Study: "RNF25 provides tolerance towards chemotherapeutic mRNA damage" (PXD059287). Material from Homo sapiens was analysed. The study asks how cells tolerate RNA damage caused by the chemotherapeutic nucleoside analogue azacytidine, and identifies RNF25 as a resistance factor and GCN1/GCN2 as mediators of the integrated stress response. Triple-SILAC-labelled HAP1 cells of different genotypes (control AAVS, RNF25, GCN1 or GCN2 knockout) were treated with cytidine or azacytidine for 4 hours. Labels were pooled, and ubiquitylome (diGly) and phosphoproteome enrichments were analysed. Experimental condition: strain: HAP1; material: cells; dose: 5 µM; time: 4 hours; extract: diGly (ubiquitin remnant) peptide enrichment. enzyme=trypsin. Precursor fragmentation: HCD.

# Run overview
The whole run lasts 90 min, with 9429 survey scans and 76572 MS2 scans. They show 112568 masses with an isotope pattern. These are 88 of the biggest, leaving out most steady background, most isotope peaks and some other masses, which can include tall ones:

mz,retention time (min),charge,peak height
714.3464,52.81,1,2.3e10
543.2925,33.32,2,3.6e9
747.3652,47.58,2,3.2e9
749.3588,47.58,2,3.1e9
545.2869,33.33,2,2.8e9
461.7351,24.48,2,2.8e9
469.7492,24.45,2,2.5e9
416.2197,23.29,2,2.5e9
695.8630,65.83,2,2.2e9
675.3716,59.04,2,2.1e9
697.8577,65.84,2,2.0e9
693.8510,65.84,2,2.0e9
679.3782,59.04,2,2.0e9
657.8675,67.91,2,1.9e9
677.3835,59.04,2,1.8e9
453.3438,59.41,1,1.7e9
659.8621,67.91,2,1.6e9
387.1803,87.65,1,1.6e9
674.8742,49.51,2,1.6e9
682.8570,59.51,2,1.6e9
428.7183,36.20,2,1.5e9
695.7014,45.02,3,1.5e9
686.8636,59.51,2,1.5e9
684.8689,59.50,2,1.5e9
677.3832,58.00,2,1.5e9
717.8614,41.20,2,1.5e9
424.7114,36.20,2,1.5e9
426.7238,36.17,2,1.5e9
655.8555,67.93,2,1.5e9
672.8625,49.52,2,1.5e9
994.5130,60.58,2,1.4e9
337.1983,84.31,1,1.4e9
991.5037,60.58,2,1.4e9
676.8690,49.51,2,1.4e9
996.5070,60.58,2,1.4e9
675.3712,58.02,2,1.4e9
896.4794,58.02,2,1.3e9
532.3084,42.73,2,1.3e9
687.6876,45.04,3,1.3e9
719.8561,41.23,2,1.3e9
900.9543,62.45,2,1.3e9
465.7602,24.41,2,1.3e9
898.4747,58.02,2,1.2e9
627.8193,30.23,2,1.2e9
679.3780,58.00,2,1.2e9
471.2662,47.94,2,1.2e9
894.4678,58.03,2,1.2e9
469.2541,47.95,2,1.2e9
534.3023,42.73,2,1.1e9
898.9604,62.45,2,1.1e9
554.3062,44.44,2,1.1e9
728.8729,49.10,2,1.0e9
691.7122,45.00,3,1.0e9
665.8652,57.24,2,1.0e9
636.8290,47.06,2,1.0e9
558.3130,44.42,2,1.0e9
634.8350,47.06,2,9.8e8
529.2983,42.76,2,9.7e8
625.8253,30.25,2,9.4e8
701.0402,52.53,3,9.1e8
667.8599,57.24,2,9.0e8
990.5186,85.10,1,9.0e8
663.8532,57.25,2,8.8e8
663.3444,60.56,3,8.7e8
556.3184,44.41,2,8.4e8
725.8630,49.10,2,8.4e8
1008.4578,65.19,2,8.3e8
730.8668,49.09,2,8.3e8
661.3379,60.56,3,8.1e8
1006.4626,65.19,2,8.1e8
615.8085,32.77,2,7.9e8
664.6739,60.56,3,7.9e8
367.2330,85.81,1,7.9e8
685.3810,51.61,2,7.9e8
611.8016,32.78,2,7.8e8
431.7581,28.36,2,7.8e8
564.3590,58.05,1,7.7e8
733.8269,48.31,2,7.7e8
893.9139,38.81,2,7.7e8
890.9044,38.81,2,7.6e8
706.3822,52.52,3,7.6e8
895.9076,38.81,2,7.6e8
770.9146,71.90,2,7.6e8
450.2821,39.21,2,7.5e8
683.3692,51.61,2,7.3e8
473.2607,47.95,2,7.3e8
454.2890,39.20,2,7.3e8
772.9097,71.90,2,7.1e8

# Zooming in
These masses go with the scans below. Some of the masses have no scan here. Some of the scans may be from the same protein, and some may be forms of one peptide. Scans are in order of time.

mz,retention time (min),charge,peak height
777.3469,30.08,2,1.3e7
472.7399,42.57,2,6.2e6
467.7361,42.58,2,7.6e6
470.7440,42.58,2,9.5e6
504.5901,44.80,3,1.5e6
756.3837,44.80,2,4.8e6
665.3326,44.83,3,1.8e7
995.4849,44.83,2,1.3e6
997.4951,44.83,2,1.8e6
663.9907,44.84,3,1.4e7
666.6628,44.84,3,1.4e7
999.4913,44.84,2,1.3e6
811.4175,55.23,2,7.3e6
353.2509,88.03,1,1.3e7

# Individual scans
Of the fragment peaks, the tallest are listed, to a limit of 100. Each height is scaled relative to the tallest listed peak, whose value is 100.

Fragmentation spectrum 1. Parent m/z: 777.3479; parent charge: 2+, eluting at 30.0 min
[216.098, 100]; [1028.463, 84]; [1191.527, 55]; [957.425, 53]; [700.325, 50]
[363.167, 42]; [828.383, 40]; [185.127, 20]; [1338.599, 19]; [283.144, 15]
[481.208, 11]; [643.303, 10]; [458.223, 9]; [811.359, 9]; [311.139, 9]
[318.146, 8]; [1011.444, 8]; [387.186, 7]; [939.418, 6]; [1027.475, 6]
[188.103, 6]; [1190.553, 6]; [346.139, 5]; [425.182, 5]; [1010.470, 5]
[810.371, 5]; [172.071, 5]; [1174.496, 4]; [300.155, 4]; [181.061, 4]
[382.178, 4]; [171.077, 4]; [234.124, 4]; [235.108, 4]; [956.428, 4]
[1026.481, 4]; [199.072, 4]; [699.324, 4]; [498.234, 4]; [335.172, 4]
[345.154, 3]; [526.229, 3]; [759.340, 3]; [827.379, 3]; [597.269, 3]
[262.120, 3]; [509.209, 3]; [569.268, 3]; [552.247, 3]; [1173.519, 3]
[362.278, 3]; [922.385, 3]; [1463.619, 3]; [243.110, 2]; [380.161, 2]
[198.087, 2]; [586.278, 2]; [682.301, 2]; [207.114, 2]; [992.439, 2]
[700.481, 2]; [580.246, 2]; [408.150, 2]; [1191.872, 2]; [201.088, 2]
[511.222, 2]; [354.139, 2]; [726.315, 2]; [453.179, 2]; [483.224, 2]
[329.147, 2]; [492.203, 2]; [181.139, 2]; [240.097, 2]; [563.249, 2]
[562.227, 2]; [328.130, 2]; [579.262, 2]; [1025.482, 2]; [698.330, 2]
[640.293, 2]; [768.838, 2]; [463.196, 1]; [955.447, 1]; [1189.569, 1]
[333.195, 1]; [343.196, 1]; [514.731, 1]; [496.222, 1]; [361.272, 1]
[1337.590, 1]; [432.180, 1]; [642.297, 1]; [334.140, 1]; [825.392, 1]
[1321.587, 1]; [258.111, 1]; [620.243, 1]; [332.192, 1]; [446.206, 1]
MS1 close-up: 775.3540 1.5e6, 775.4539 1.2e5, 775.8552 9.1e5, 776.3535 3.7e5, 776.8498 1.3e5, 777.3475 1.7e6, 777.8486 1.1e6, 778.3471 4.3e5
Interpretation: TNFYAEQGGQASDR[Label:13C(6)15N(4)] 99%
Source protein: Alanine--tRNA ligase, mitochondrial (AARS2, Q5JTZ9)
Fragment assignments: 185.127 y1 | 188.103 a2 | 198.087 b2-H2O | 199.072 b2-NH3 | 201.088 internal AE | 207.114 internal YA-CO | 216.098 b2 | 234.124 internal NF-CO | 235.108 internal YA | 240.097 internal EQ-H2O | 243.110 internal QGG | 258.111 internal EQ | 262.120 internal NF | 283.144 internal FY-CO | 300.155 y2 | 311.139 internal FY | 329.147 internal AEQ | 335.172 a3 | 345.154 b3-H2O | 346.139 b3-NH3 | 363.167 b3 | 382.178 internal FYA | 387.186 y3 | 425.182 internal NFY | 458.223 y4 | 496.222 internal NFYA | 498.234 a4 | 509.209 b4-NH3 | 511.222 internal FYAE | 514.731 y10 2+ | 526.229 b4 | 569.268 a5 | 579.262 b5-H2O | 580.246 b5-NH3 | 586.278 y5 | 597.269 b5 | 643.303 y6 | 700.325 y7 | 726.315 b6 | 768.838 prec-NH3 2+ | 810.371 y8-H2O | 811.359 y8-NH3 | 828.383 y8 | 939.418 y9-H2O | 957.425 y9 | 1011.444 y10-NH3 | 1028.463 y10 | 1173.519 y11-H2O | 1174.496 y11-NH3 | 1191.527 y11 | 1338.599 y12

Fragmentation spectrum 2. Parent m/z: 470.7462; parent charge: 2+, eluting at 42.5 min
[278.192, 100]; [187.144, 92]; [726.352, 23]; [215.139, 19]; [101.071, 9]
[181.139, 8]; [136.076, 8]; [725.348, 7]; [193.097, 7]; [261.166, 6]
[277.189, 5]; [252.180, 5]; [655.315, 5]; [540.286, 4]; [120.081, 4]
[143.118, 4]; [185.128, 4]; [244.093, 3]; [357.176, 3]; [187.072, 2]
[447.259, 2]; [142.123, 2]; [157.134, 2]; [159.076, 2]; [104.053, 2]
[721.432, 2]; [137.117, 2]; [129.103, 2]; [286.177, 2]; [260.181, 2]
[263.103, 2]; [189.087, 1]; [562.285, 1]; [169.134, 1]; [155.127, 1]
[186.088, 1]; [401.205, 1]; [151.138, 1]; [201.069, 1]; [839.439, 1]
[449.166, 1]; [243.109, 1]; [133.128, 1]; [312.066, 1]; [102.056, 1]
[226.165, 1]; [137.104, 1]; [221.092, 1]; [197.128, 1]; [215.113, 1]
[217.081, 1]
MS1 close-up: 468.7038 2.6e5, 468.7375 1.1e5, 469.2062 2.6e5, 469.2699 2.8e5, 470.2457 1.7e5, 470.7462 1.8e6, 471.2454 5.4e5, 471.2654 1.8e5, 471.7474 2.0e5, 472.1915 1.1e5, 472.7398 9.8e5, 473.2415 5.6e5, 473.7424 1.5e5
Interpretation: TLADFDPR[Label:13C(6)] 99%
Source protein: Ephrin type-A receptor 2 (EPHA2, P29317)
Fragment assignments: 120.081 immonium F | 157.134 internal LA-CO | 159.076 internal AD-CO | 181.139 y1 | 185.128 internal LA | 187.072 internal AD | 187.144 a2 | 197.128 b2-H2O | 215.139 b2 | 260.181 y2-H2O | 261.166 y2-NH3 | 263.103 internal DF | 278.192 y2 | 286.177 b3 | 401.205 b4 | 449.166 internal ADFD | 540.286 y4 | 655.315 y5 | 726.352 y6 | 839.439 y7

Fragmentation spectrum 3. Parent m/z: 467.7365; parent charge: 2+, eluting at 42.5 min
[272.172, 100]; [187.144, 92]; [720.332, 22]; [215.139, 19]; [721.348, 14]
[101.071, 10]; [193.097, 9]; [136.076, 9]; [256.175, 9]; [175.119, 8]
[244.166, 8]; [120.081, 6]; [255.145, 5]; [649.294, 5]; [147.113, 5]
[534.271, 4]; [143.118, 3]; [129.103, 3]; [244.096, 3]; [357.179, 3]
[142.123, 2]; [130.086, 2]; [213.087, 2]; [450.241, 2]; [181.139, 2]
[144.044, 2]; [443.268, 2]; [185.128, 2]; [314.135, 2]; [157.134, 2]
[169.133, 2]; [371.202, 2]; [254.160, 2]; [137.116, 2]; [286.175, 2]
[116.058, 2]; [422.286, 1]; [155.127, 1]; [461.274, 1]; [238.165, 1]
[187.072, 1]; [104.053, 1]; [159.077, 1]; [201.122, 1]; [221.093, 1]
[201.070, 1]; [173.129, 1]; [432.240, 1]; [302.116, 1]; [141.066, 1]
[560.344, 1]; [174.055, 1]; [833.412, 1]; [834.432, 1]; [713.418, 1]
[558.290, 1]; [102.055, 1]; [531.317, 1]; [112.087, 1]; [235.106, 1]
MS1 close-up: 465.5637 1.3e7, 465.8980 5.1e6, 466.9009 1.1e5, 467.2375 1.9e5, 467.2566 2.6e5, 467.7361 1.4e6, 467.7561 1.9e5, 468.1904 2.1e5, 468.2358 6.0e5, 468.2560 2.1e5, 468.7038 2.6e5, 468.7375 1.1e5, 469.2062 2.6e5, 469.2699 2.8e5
Against scan 2, this peptide measures about 6.02 Da lighter. Shared peaks include that scan's b2 and b3. Shifted by that mass: scan 2's y1 to 175.119, y2 to 272.172, y4 to 534.271, y5 to 649.294, y6 to 720.332.
Interpretation: TLADFDPR 99%
Source protein: Ephrin type-A receptor 2 (EPHA2, P29317)
Fragment assignments: 112.087 immonium R-NH3 | 120.081 immonium F | 157.134 internal LA-CO | 159.077 internal AD-CO | 175.119 y1 | 185.128 internal LA | 187.072 internal AD | 187.144 a2 | 213.087 internal DP | 215.139 b2 | 254.160 y2-H2O | 255.145 y2-NH3 | 272.172 y2 | 286.175 b3 | 534.271 y4 | 649.294 y5 | 720.332 y6 | 833.412 y7

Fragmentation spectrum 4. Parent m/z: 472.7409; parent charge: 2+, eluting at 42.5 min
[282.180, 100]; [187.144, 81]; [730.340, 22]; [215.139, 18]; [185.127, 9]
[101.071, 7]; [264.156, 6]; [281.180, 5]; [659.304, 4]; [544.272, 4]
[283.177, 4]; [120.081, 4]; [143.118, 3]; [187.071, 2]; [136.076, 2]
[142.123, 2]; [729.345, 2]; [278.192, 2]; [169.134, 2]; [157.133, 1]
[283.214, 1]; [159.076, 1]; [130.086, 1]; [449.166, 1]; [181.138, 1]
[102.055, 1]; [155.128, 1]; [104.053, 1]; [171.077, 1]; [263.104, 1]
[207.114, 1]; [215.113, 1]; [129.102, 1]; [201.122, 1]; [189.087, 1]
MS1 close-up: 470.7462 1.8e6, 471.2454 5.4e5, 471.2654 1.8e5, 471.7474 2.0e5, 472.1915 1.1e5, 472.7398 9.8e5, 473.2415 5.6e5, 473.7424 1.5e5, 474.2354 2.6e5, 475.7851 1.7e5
Compared with scan 3, the neutral mass is about 10.01 Da heavier. Recurring here: scan 3's b2. Moved by the same mass: that scan's y1 to 185.127, y2 to 282.180, y4 to 544.272, y5 to 659.304, y6 to 730.340.
Interpretation: TLADFDPR[Label:13C(6)15N(4)] 99%
Source protein: Ephrin type-A receptor 2 (EPHA2, P29317)
Fragment assignments: 120.081 immonium F | 159.076 internal AD-CO | 185.127 y1 | 187.071 internal AD | 187.144 a2 | 215.139 b2 | 263.104 internal DF | 282.180 y2 | 449.166 internal ADFD | 544.272 y4 | 659.304 y5 | 730.340 y6

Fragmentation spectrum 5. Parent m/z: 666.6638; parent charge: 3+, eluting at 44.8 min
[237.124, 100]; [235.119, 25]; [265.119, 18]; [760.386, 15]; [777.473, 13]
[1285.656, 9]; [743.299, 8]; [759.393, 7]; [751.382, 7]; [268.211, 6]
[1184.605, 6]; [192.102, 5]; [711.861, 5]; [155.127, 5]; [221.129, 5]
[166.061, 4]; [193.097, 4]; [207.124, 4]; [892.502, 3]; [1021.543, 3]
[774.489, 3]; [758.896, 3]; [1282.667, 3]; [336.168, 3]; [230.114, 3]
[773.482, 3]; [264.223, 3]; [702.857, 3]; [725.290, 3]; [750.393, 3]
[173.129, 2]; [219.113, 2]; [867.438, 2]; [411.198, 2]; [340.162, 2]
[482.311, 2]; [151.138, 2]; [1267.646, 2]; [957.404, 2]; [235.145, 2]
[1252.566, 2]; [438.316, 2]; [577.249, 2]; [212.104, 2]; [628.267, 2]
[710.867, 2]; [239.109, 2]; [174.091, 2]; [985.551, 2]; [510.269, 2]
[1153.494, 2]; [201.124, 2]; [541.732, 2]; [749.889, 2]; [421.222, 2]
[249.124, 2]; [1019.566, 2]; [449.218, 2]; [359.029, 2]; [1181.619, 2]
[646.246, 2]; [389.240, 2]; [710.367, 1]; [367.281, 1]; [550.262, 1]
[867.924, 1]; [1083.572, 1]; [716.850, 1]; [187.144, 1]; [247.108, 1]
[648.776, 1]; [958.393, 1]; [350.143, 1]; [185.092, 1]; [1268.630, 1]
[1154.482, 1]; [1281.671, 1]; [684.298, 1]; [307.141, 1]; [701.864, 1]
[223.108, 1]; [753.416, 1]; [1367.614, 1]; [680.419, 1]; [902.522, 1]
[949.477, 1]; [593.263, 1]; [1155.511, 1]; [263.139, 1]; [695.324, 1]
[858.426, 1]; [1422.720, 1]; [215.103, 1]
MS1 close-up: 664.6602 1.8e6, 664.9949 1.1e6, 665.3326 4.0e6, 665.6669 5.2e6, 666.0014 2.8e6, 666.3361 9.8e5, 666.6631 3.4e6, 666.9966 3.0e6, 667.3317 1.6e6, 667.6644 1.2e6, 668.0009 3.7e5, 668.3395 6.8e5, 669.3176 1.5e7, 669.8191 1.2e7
Interpretation: TYVDPHTYEDPNQAVLK[Label:13C(6)15N(2)] 99%
Source protein: Ephrin type-A receptor 2 (EPHA2, P29317)
Fragment assignments: 155.127 y1 | 207.124 internal PH-CO | 212.104 internal PN | 215.103 internal VD | 235.119 internal PH | 235.145 internal YV-CO | 237.124 a2 | 247.108 b2-H2O | 263.139 internal YV | 265.119 b2 | 268.211 y2 | 336.168 internal PHT | 340.162 internal PNQ | 367.281 y3 | 389.240 y7 2+ | 411.198 internal PNQA | 438.316 y4 | 449.218 internal VDPH | 510.269 internal PNQAV | 680.419 y6 | 702.857 y12-H2O 2+ | 711.861 y12 2+ | 743.299 internal PHTYED | 751.382 y13-H2O 2+ | 760.386 y13 2+ | 777.473 y7 | 858.426 y15-H2O 2+ | 867.438 y15 2+ | 892.502 y8 | 1021.543 y9 | 1184.605 y10 | 1267.646 y11-H2O | 1268.630 y11-NH3 | 1285.656 y11 | 1422.720 y12

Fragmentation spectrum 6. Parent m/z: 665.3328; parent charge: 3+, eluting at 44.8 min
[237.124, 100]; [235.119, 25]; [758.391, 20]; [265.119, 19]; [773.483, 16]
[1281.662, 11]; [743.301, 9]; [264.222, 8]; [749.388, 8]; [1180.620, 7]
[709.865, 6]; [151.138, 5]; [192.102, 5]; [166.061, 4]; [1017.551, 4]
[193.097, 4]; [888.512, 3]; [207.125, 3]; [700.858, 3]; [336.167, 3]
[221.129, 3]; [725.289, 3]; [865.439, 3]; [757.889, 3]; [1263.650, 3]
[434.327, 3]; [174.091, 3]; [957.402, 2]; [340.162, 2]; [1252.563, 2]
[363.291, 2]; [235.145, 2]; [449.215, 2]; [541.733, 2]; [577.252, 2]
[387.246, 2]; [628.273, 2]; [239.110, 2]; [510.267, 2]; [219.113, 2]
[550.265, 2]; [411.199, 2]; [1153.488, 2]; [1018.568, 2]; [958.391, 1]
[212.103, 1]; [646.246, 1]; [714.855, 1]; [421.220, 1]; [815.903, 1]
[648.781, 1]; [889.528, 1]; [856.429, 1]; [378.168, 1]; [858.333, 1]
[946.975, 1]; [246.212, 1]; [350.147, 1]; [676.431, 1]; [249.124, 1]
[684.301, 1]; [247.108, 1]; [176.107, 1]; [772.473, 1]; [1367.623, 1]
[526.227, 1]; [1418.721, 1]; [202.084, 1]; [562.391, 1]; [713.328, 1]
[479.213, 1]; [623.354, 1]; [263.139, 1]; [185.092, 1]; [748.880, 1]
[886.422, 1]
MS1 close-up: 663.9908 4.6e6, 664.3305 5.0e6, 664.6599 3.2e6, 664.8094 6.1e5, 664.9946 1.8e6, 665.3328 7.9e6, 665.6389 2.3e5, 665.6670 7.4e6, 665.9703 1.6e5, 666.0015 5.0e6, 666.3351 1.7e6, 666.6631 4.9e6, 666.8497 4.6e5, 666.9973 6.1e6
Relative to scan 5, this peptide measures about 3.99 Da lighter. Shared peaks include scan 5's b2. Moved by the same mass: scan 5's y1 to 151.138, y2 to 264.222, y3 to 363.291, y4 to 434.327, y6 to 676.431.
Interpretation: TYVDPHTYEDPNQAVLK[Label:2H(4)] 99%
Source protein: Ephrin type-A receptor 2 (EPHA2, P29317)
Fragment assignments: 151.138 y1 | 207.125 internal PH-CO | 212.103 internal PN | 235.119 internal PH | 235.145 internal YV-CO | 237.124 a2 | 246.212 y2-H2O | 247.108 b2-H2O | 263.139 internal YV | 264.222 y2 | 265.119 b2 | 336.167 internal PHT | 340.162 internal PNQ | 350.147 internal DPH | 363.291 y3 | 378.168 internal YVD | 387.246 y7 2+ | 411.199 internal PNQA | 434.327 y4 | 449.215 internal VDPH | 479.213 b4 | 510.267 internal PNQAV | 562.391 y5 | 623.354 internal PNQAVL | 628.273 internal PHTYE | 676.431 y6 | 700.858 y12-H2O 2+ | 709.865 y12 2+ | 713.328 b6 | 743.301 internal PHTYED | 749.388 y13-H2O 2+ | 758.391 y13 2+ | 773.483 y7 | 815.903 y14 2+ | 856.429 y15-H2O 2+ | 865.439 y15 2+ | 888.512 y8 | 946.975 y16 2+ | 1017.551 y9 | 1180.620 y10 | 1263.650 y11-H2O | 1281.662 y11 | 1418.721 y12

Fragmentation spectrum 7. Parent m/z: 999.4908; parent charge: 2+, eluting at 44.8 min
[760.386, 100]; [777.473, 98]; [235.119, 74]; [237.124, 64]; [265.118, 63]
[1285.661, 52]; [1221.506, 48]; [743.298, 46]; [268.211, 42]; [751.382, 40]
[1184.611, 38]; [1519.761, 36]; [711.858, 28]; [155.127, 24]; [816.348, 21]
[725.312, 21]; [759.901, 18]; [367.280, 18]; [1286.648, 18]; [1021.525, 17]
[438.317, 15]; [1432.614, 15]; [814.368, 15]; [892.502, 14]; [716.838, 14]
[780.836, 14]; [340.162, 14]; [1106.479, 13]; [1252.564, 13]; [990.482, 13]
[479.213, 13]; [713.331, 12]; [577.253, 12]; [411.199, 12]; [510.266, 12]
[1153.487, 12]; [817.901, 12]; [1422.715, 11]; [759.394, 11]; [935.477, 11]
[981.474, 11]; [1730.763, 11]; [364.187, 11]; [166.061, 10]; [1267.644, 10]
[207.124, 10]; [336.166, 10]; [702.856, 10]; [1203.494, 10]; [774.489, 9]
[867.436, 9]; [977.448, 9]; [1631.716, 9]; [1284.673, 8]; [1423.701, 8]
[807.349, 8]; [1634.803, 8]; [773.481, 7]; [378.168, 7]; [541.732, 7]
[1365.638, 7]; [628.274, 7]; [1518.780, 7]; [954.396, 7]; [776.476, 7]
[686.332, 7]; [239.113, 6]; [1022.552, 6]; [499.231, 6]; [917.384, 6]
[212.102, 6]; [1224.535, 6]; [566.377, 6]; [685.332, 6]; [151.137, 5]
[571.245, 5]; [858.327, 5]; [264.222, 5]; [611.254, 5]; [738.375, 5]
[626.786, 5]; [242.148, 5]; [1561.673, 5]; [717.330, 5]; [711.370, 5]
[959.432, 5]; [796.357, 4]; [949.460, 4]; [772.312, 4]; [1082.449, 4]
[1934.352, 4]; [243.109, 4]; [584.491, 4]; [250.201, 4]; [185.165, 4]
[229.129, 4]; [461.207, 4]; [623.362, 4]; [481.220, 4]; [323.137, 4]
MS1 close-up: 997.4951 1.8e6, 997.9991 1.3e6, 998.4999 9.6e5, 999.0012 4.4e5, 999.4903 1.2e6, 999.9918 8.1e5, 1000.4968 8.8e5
Same neutral mass as scan 5, in a different charge state and at about the same time. The peaks in common include that scan's y8, y9, y10, y11, y12, y12 2+, y13 2+ and y15 2+.
Interpretation: TYVDPHTYEDPNQAVLK[Label:13C(6)15N(2)] 99%
Source protein: Ephrin type-A receptor 2 (EPHA2, P29317)
Fragment assignments: 155.127 y1 | 207.124 internal PH-CO | 212.102 internal PN | 235.119 internal PH | 237.124 a2 | 239.113 internal HT | 243.109 internal NQ | 250.201 y2-H2O | 265.118 b2 | 268.211 y2 | 336.166 internal PHT | 340.162 internal PNQ | 364.187 b3 | 367.280 y3 | 378.168 internal YVD | 411.199 internal PNQA | 438.317 y4 | 461.207 b4-H2O | 479.213 b4 | 499.231 internal PHTY | 510.266 internal PNQAV | 566.377 y5 | 611.254 b10 2+ | 628.274 internal PHTYE | 685.332 a6 | 702.856 y12-H2O 2+ | 711.858 y12 2+ | 713.331 b6 | 743.298 internal PHTYED | 751.382 y13-H2O 2+ | 760.386 y13 2+ | 772.312 b13-NH3 2+ | 777.473 y7 | 780.836 b13 2+ | 796.357 b7-H2O | 807.349 b14-H2O 2+ | 814.368 b7 | 816.348 b14 2+ | 817.901 y14 2+ | 867.436 y15 2+ | 892.502 y8 | 959.432 b8-H2O | 977.448 b8 | 990.482 prec-H2O 2+ | 1021.525 y9 | 1106.479 b9 | 1184.611 y10 | 1203.494 b10-H2O | 1221.506 b10 | 1267.644 y11-H2O | 1285.661 y11 | 1422.715 y12 | 1432.614 b12 | 1519.761 y13 | 1631.716 b14 | 1634.803 y14 | 1730.763 b15

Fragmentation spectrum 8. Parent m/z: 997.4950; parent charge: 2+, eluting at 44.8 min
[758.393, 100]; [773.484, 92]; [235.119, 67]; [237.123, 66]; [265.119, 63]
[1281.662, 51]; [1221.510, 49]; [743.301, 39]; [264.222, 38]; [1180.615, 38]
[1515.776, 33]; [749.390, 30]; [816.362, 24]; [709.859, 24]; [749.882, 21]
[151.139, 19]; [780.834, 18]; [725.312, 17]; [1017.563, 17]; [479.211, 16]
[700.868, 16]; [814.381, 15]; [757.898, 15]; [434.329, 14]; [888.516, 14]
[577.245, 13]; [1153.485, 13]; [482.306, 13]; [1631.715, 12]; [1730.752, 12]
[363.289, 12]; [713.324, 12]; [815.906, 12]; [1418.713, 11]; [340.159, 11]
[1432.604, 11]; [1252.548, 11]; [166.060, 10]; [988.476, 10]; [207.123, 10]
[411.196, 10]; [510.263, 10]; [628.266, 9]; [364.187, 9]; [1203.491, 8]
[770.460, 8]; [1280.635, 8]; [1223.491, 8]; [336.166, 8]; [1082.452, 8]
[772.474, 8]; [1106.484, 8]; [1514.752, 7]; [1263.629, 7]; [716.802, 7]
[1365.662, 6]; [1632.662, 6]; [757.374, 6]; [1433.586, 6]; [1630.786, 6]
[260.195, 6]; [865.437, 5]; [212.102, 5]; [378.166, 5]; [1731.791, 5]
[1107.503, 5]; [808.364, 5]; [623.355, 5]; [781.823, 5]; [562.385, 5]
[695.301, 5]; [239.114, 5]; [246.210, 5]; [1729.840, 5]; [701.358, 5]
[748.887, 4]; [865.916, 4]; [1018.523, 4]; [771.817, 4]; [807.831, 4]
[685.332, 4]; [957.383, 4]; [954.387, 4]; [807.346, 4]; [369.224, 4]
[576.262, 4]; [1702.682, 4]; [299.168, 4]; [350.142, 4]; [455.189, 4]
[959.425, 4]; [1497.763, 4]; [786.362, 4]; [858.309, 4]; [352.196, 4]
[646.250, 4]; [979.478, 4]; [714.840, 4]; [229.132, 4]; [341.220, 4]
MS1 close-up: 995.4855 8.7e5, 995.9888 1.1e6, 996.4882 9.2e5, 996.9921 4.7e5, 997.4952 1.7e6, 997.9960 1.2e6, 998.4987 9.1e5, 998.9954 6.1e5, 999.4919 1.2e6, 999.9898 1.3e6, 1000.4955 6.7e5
Same neutral mass as scan 6, in a different charge state and at about the same time. Shared peaks include scan 6's y9, y10, y11, y12, y12 2+, y13 2+, y14 2+ and y15 2+.
Interpretation: TYVDPHTYEDPNQAVLK[Label:2H(4)] 99%
Source protein: Ephrin type-A receptor 2 (EPHA2, P29317)
Fragment assignments: 151.139 y1 | 207.123 internal PH-CO | 212.102 internal PN | 235.119 internal PH | 237.123 a2 | 239.114 internal HT | 246.210 y2-H2O | 264.222 y2 | 265.119 b2 | 336.166 internal PHT | 340.159 internal PNQ | 363.289 y3 | 364.187 b3 | 378.166 internal YVD | 411.196 internal PNQA | 434.329 y4 | 455.189 internal DPNQ | 479.211 b4 | 562.385 y5 | 576.262 b5 | 623.355 internal PNQAVL | 685.332 a6 | 695.301 b6-H2O | 700.868 y12-H2O 2+ | 701.358 y12-NH3 2+ | 709.859 y12 2+ | 713.324 b6 | 716.802 b12 2+ | 743.301 internal PHTYED | 749.390 y13-H2O 2+ | 749.882 y13-NH3 2+ | 758.393 y13 2+ | 771.817 b13-H2O 2+ | 773.484 y7 | 780.834 b13 2+ | 807.346 b14-H2O 2+ | 807.831 b14-NH3 2+ | 814.381 b7 | 815.906 y14 2+ | 816.362 b14 2+ | 865.437 y15 2+ | 888.516 y8 | 959.425 b8-H2O | 988.476 prec-H2O 2+ | 1017.563 y9 | 1106.484 b9 | 1180.615 y10 | 1203.491 b10-H2O | 1221.510 b10 | 1263.629 y11-H2O | 1281.662 y11 | 1418.713 y12 | 1432.604 b12 | 1497.763 y13-H2O | 1515.776 y13 | 1630.786 y14 | 1631.715 b14 | 1729.840 y15 | 1730.752 b15

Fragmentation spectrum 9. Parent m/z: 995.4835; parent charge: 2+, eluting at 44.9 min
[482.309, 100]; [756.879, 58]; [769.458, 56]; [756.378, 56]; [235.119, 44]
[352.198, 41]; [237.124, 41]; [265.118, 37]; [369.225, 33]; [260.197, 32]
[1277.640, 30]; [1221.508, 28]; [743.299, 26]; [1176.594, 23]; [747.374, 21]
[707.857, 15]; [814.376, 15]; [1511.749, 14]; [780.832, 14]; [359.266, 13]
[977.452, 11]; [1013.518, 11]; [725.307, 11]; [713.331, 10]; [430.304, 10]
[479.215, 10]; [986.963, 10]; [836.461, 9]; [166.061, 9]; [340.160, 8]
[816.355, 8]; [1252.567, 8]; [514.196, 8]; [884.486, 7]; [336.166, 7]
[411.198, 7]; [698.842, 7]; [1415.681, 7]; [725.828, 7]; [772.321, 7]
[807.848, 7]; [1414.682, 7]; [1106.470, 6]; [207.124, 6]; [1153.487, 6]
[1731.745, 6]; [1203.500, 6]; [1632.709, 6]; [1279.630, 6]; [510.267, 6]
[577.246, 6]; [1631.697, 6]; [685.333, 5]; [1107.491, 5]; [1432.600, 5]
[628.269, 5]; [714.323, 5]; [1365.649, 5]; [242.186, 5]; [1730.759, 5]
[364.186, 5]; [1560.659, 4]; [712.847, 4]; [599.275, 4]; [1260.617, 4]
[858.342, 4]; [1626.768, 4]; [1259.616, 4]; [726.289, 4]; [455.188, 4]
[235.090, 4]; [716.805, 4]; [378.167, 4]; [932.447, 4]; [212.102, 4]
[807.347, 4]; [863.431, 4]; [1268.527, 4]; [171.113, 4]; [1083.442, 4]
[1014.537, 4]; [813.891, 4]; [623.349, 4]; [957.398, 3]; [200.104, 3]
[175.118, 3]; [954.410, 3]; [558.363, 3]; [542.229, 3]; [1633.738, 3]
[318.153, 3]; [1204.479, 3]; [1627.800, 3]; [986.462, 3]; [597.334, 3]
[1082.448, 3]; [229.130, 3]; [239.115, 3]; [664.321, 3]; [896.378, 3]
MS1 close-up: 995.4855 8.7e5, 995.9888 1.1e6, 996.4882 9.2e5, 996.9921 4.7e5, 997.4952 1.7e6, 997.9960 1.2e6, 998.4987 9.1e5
Against scan 8, this peptide measures about 4.02 Da lighter. Recurring here: scan 8's b9, b10, b12, b12 2+, b13 2+, b14, b14 2+ and b15. Shifted by that mass: that scan's y2 to 260.197, y3 to 359.266, y4 to 430.304, y5 to 558.363, y7 to 769.458.
Interpretation: TYVDPHTYEDPNQAVLK 99%
Source protein: Ephrin type-A receptor 2 (EPHA2, P29317)
Fragment assignments: 171.113 internal AV | 200.104 internal QA | 207.124 internal PH-CO | 212.102 internal PN | 235.119 internal PH | 237.124 a2 | 239.115 internal HT | 242.186 y2-H2O | 260.197 y2 | 265.118 b2 | 336.166 internal PHT | 340.160 internal PNQ | 359.266 y3 | 364.186 b3 | 378.167 internal YVD | 411.198 internal PNQA | 430.304 y4 | 455.188 internal DPNQ | 479.215 b4 | 510.267 internal PNQAV | 558.363 y5 | 623.349 internal PNQAVL | 628.269 internal PHTYE | 685.333 a6 | 698.842 y12-H2O 2+ | 707.857 y12 2+ | 713.331 b6 | 716.805 b12 2+ | 743.299 internal PHTYED | 747.374 y13-H2O 2+ | 756.378 y13 2+ | 756.879 y13 2+ M+1 | 769.458 y7 | 772.321 b13-NH3 2+ | 780.832 b13 2+ | 807.347 b14-H2O 2+ | 807.848 b14-NH3 2+ | 813.891 y14 2+ | 814.376 b7 | 816.355 b14 2+ | 863.431 y15 2+ | 884.486 y8 | 986.963 prec-NH3 2+ | 1013.518 y9 | 1106.470 b9 | 1176.594 y10 | 1203.500 b10-H2O | 1221.508 b10 | 1259.616 y11-H2O | 1260.617 y11-NH3 | 1277.640 y11 | 1414.682 y12 | 1415.681 y12 M+1 | 1432.600 b12 | 1511.749 y13 | 1560.659 b13 | 1626.768 y14 | 1631.697 b14 | 1632.709 b14 M+1 | 1730.759 b15

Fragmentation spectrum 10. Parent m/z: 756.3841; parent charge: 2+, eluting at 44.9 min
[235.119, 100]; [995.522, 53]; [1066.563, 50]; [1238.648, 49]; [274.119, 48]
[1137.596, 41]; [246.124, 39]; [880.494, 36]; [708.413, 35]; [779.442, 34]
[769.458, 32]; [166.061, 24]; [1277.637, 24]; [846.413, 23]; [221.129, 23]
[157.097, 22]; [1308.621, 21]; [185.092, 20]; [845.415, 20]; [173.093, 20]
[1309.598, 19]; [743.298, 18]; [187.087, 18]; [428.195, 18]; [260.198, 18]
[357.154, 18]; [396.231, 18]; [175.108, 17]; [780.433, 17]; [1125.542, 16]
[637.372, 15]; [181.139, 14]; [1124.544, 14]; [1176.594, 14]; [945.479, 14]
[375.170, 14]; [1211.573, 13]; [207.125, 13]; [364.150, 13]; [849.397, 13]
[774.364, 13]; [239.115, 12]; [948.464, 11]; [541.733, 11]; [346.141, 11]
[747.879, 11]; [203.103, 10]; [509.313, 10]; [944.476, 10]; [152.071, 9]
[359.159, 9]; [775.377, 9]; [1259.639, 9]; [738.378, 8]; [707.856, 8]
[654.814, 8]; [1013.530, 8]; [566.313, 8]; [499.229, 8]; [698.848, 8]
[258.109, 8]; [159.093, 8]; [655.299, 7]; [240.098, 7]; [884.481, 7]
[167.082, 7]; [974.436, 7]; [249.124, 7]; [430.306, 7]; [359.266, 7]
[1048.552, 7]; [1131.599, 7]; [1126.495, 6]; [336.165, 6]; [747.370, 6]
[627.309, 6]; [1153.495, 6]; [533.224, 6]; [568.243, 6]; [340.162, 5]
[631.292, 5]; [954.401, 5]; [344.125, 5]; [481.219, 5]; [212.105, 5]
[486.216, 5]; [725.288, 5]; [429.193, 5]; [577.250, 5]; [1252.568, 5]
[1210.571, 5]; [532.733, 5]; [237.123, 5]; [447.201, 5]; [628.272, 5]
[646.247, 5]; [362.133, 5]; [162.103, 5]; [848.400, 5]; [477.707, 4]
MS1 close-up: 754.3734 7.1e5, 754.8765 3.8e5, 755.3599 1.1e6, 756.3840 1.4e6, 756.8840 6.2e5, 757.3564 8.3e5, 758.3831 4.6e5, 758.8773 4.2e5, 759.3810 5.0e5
Compared with scan 9, the neutral mass is about 478.20 Da lighter. The two peak together, so the shorter may have broken off the longer in the ion source. Recurring here: scan 9's y3, y4, y7, y8, y9, y10, y11 and y12 2+. Shifted by that mass, divided by the ion's charge: scan 9's b9 to 628.272 (b5 here), b10 to 743.298 (b6 here), b12 to 954.401 (b8 here), b12 2+ to 477.707 (b8 2+ here), b13 2+ to 541.733 (b9 2+ here).
Interpretation: PHTYEDPNQAVLK 99%
Source protein: Ephrin type-A receptor 2 (EPHA2, P29317)
Fragment assignments: 207.125 a2 | 235.119 b2 | 260.198 y2 | 336.165 b3 | 340.162 internal PNQ | 359.266 y3 | 430.306 y4 | 477.707 b8 2+ | 481.219 b4-H2O | 499.229 b4 | 532.733 b9-H2O 2+ | 533.224 b9-NH3 2+ | 541.733 b9 2+ | 568.243 b10-H2O 2+ | 577.250 b10 2+ | 628.272 b5 | 698.848 y12-H2O 2+ | 707.856 y12 2+ | 725.288 b6-H2O | 743.298 b6 | 747.370 prec-H2O 2+ | 747.879 prec-NH3 2+ | 769.458 y7 | 884.481 y8 | 954.401 b8 | 995.522 y9-H2O | 1013.530 y9 | 1153.495 b10 | 1176.594 y10 | 1252.568 b11 | 1259.639 y11-H2O | 1277.637 y11

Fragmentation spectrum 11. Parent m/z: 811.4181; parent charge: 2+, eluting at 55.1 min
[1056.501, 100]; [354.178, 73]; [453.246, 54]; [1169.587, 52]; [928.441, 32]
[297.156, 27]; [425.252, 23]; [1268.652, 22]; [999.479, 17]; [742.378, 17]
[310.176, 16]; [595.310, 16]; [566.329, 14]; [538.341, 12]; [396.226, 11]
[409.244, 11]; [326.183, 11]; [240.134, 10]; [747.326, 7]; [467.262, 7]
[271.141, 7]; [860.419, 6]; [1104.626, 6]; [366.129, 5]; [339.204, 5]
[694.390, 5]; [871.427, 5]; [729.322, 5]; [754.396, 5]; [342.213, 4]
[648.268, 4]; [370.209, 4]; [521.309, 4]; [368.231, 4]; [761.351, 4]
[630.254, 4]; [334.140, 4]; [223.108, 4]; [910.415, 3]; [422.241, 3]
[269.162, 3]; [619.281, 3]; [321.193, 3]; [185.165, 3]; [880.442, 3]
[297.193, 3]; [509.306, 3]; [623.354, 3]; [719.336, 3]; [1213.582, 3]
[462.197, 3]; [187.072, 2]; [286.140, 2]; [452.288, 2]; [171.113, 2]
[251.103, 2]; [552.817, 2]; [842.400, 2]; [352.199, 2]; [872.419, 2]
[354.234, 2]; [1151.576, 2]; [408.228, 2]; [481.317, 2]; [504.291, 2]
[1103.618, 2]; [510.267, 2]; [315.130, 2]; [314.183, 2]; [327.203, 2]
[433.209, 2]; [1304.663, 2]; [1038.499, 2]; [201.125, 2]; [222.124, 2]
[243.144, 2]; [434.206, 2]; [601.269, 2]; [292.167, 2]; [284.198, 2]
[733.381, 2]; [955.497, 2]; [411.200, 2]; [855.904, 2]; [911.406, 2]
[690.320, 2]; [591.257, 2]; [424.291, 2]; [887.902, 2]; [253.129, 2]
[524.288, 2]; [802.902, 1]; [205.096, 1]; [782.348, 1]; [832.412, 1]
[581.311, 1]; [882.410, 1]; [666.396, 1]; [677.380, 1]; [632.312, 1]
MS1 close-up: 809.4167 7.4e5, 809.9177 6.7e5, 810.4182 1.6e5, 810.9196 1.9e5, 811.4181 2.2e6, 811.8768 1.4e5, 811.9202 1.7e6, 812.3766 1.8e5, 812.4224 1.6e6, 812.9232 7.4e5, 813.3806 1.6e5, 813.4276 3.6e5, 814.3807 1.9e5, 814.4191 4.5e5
Interpretation: [Gln->pyro-Glu]-QK[GG]VIGAGEFGEVYK 99%
Source protein: Ephrin type-A receptor 2 (EPHA2, P29317)
Fragment assignments: 171.113 internal IG | 187.072 internal GE | 205.096 internal FG | 286.140 internal GEV | 292.167 y2-H2O | 310.176 y2 | 315.130 internal GAGE | 326.183 a2 | 334.140 internal GEF | 342.213 internal K[GG]V | 354.178 b2 | 409.244 y3 | 425.252 a3 | 433.209 internal FGEV | 453.246 b3 | 566.329 b4 | 595.310 y5 | 623.354 b5 | 666.396 a6 | 694.390 b6 | 742.378 y6 | 802.902 prec-NH3 2+ | 871.427 y7 | 928.441 y8 | 999.479 y9 | 1038.499 y10-H2O | 1056.501 y10 | 1151.576 y11-H2O | 1169.587 y11 | 1213.582 b11 | 1268.652 y12

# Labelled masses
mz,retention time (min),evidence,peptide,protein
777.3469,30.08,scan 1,TNFYAEQGGQASDR[Label:13C(6)15N(4)],AARS2
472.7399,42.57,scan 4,TLADFDPR[Label:13C(6)15N(4)],EPHA2
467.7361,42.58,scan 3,TLADFDPR,EPHA2
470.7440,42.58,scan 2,TLADFDPR[Label:13C(6)],EPHA2
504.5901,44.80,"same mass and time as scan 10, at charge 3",PHTYEDPNQAVLK,EPHA2
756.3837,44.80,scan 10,PHTYEDPNQAVLK,EPHA2
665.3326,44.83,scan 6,TYVDPHTYEDPNQAVLK[Label:2H(4)],EPHA2
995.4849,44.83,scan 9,TYVDPHTYEDPNQAVLK,EPHA2
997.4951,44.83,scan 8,TYVDPHTYEDPNQAVLK[Label:2H(4)],EPHA2
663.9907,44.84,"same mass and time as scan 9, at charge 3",TYVDPHTYEDPNQAVLK,EPHA2
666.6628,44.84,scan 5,TYVDPHTYEDPNQAVLK[Label:13C(6)15N(2)],EPHA2
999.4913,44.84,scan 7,TYVDPHTYEDPNQAVLK[Label:13C(6)15N(2)],EPHA2
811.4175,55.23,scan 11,[Gln->pyro-Glu]-QK[GG]VIGAGEFGEVYK,EPHA2
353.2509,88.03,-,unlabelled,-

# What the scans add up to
- Scans 2, 3, 4, 5, 6, 7, 8, 9, 10 and 11: 4 peptides of Ephrin type-A receptor 2 (EPHA2, P29317). These scans cover residues 587-603, 616-629 and 883-890 of its 976 residues.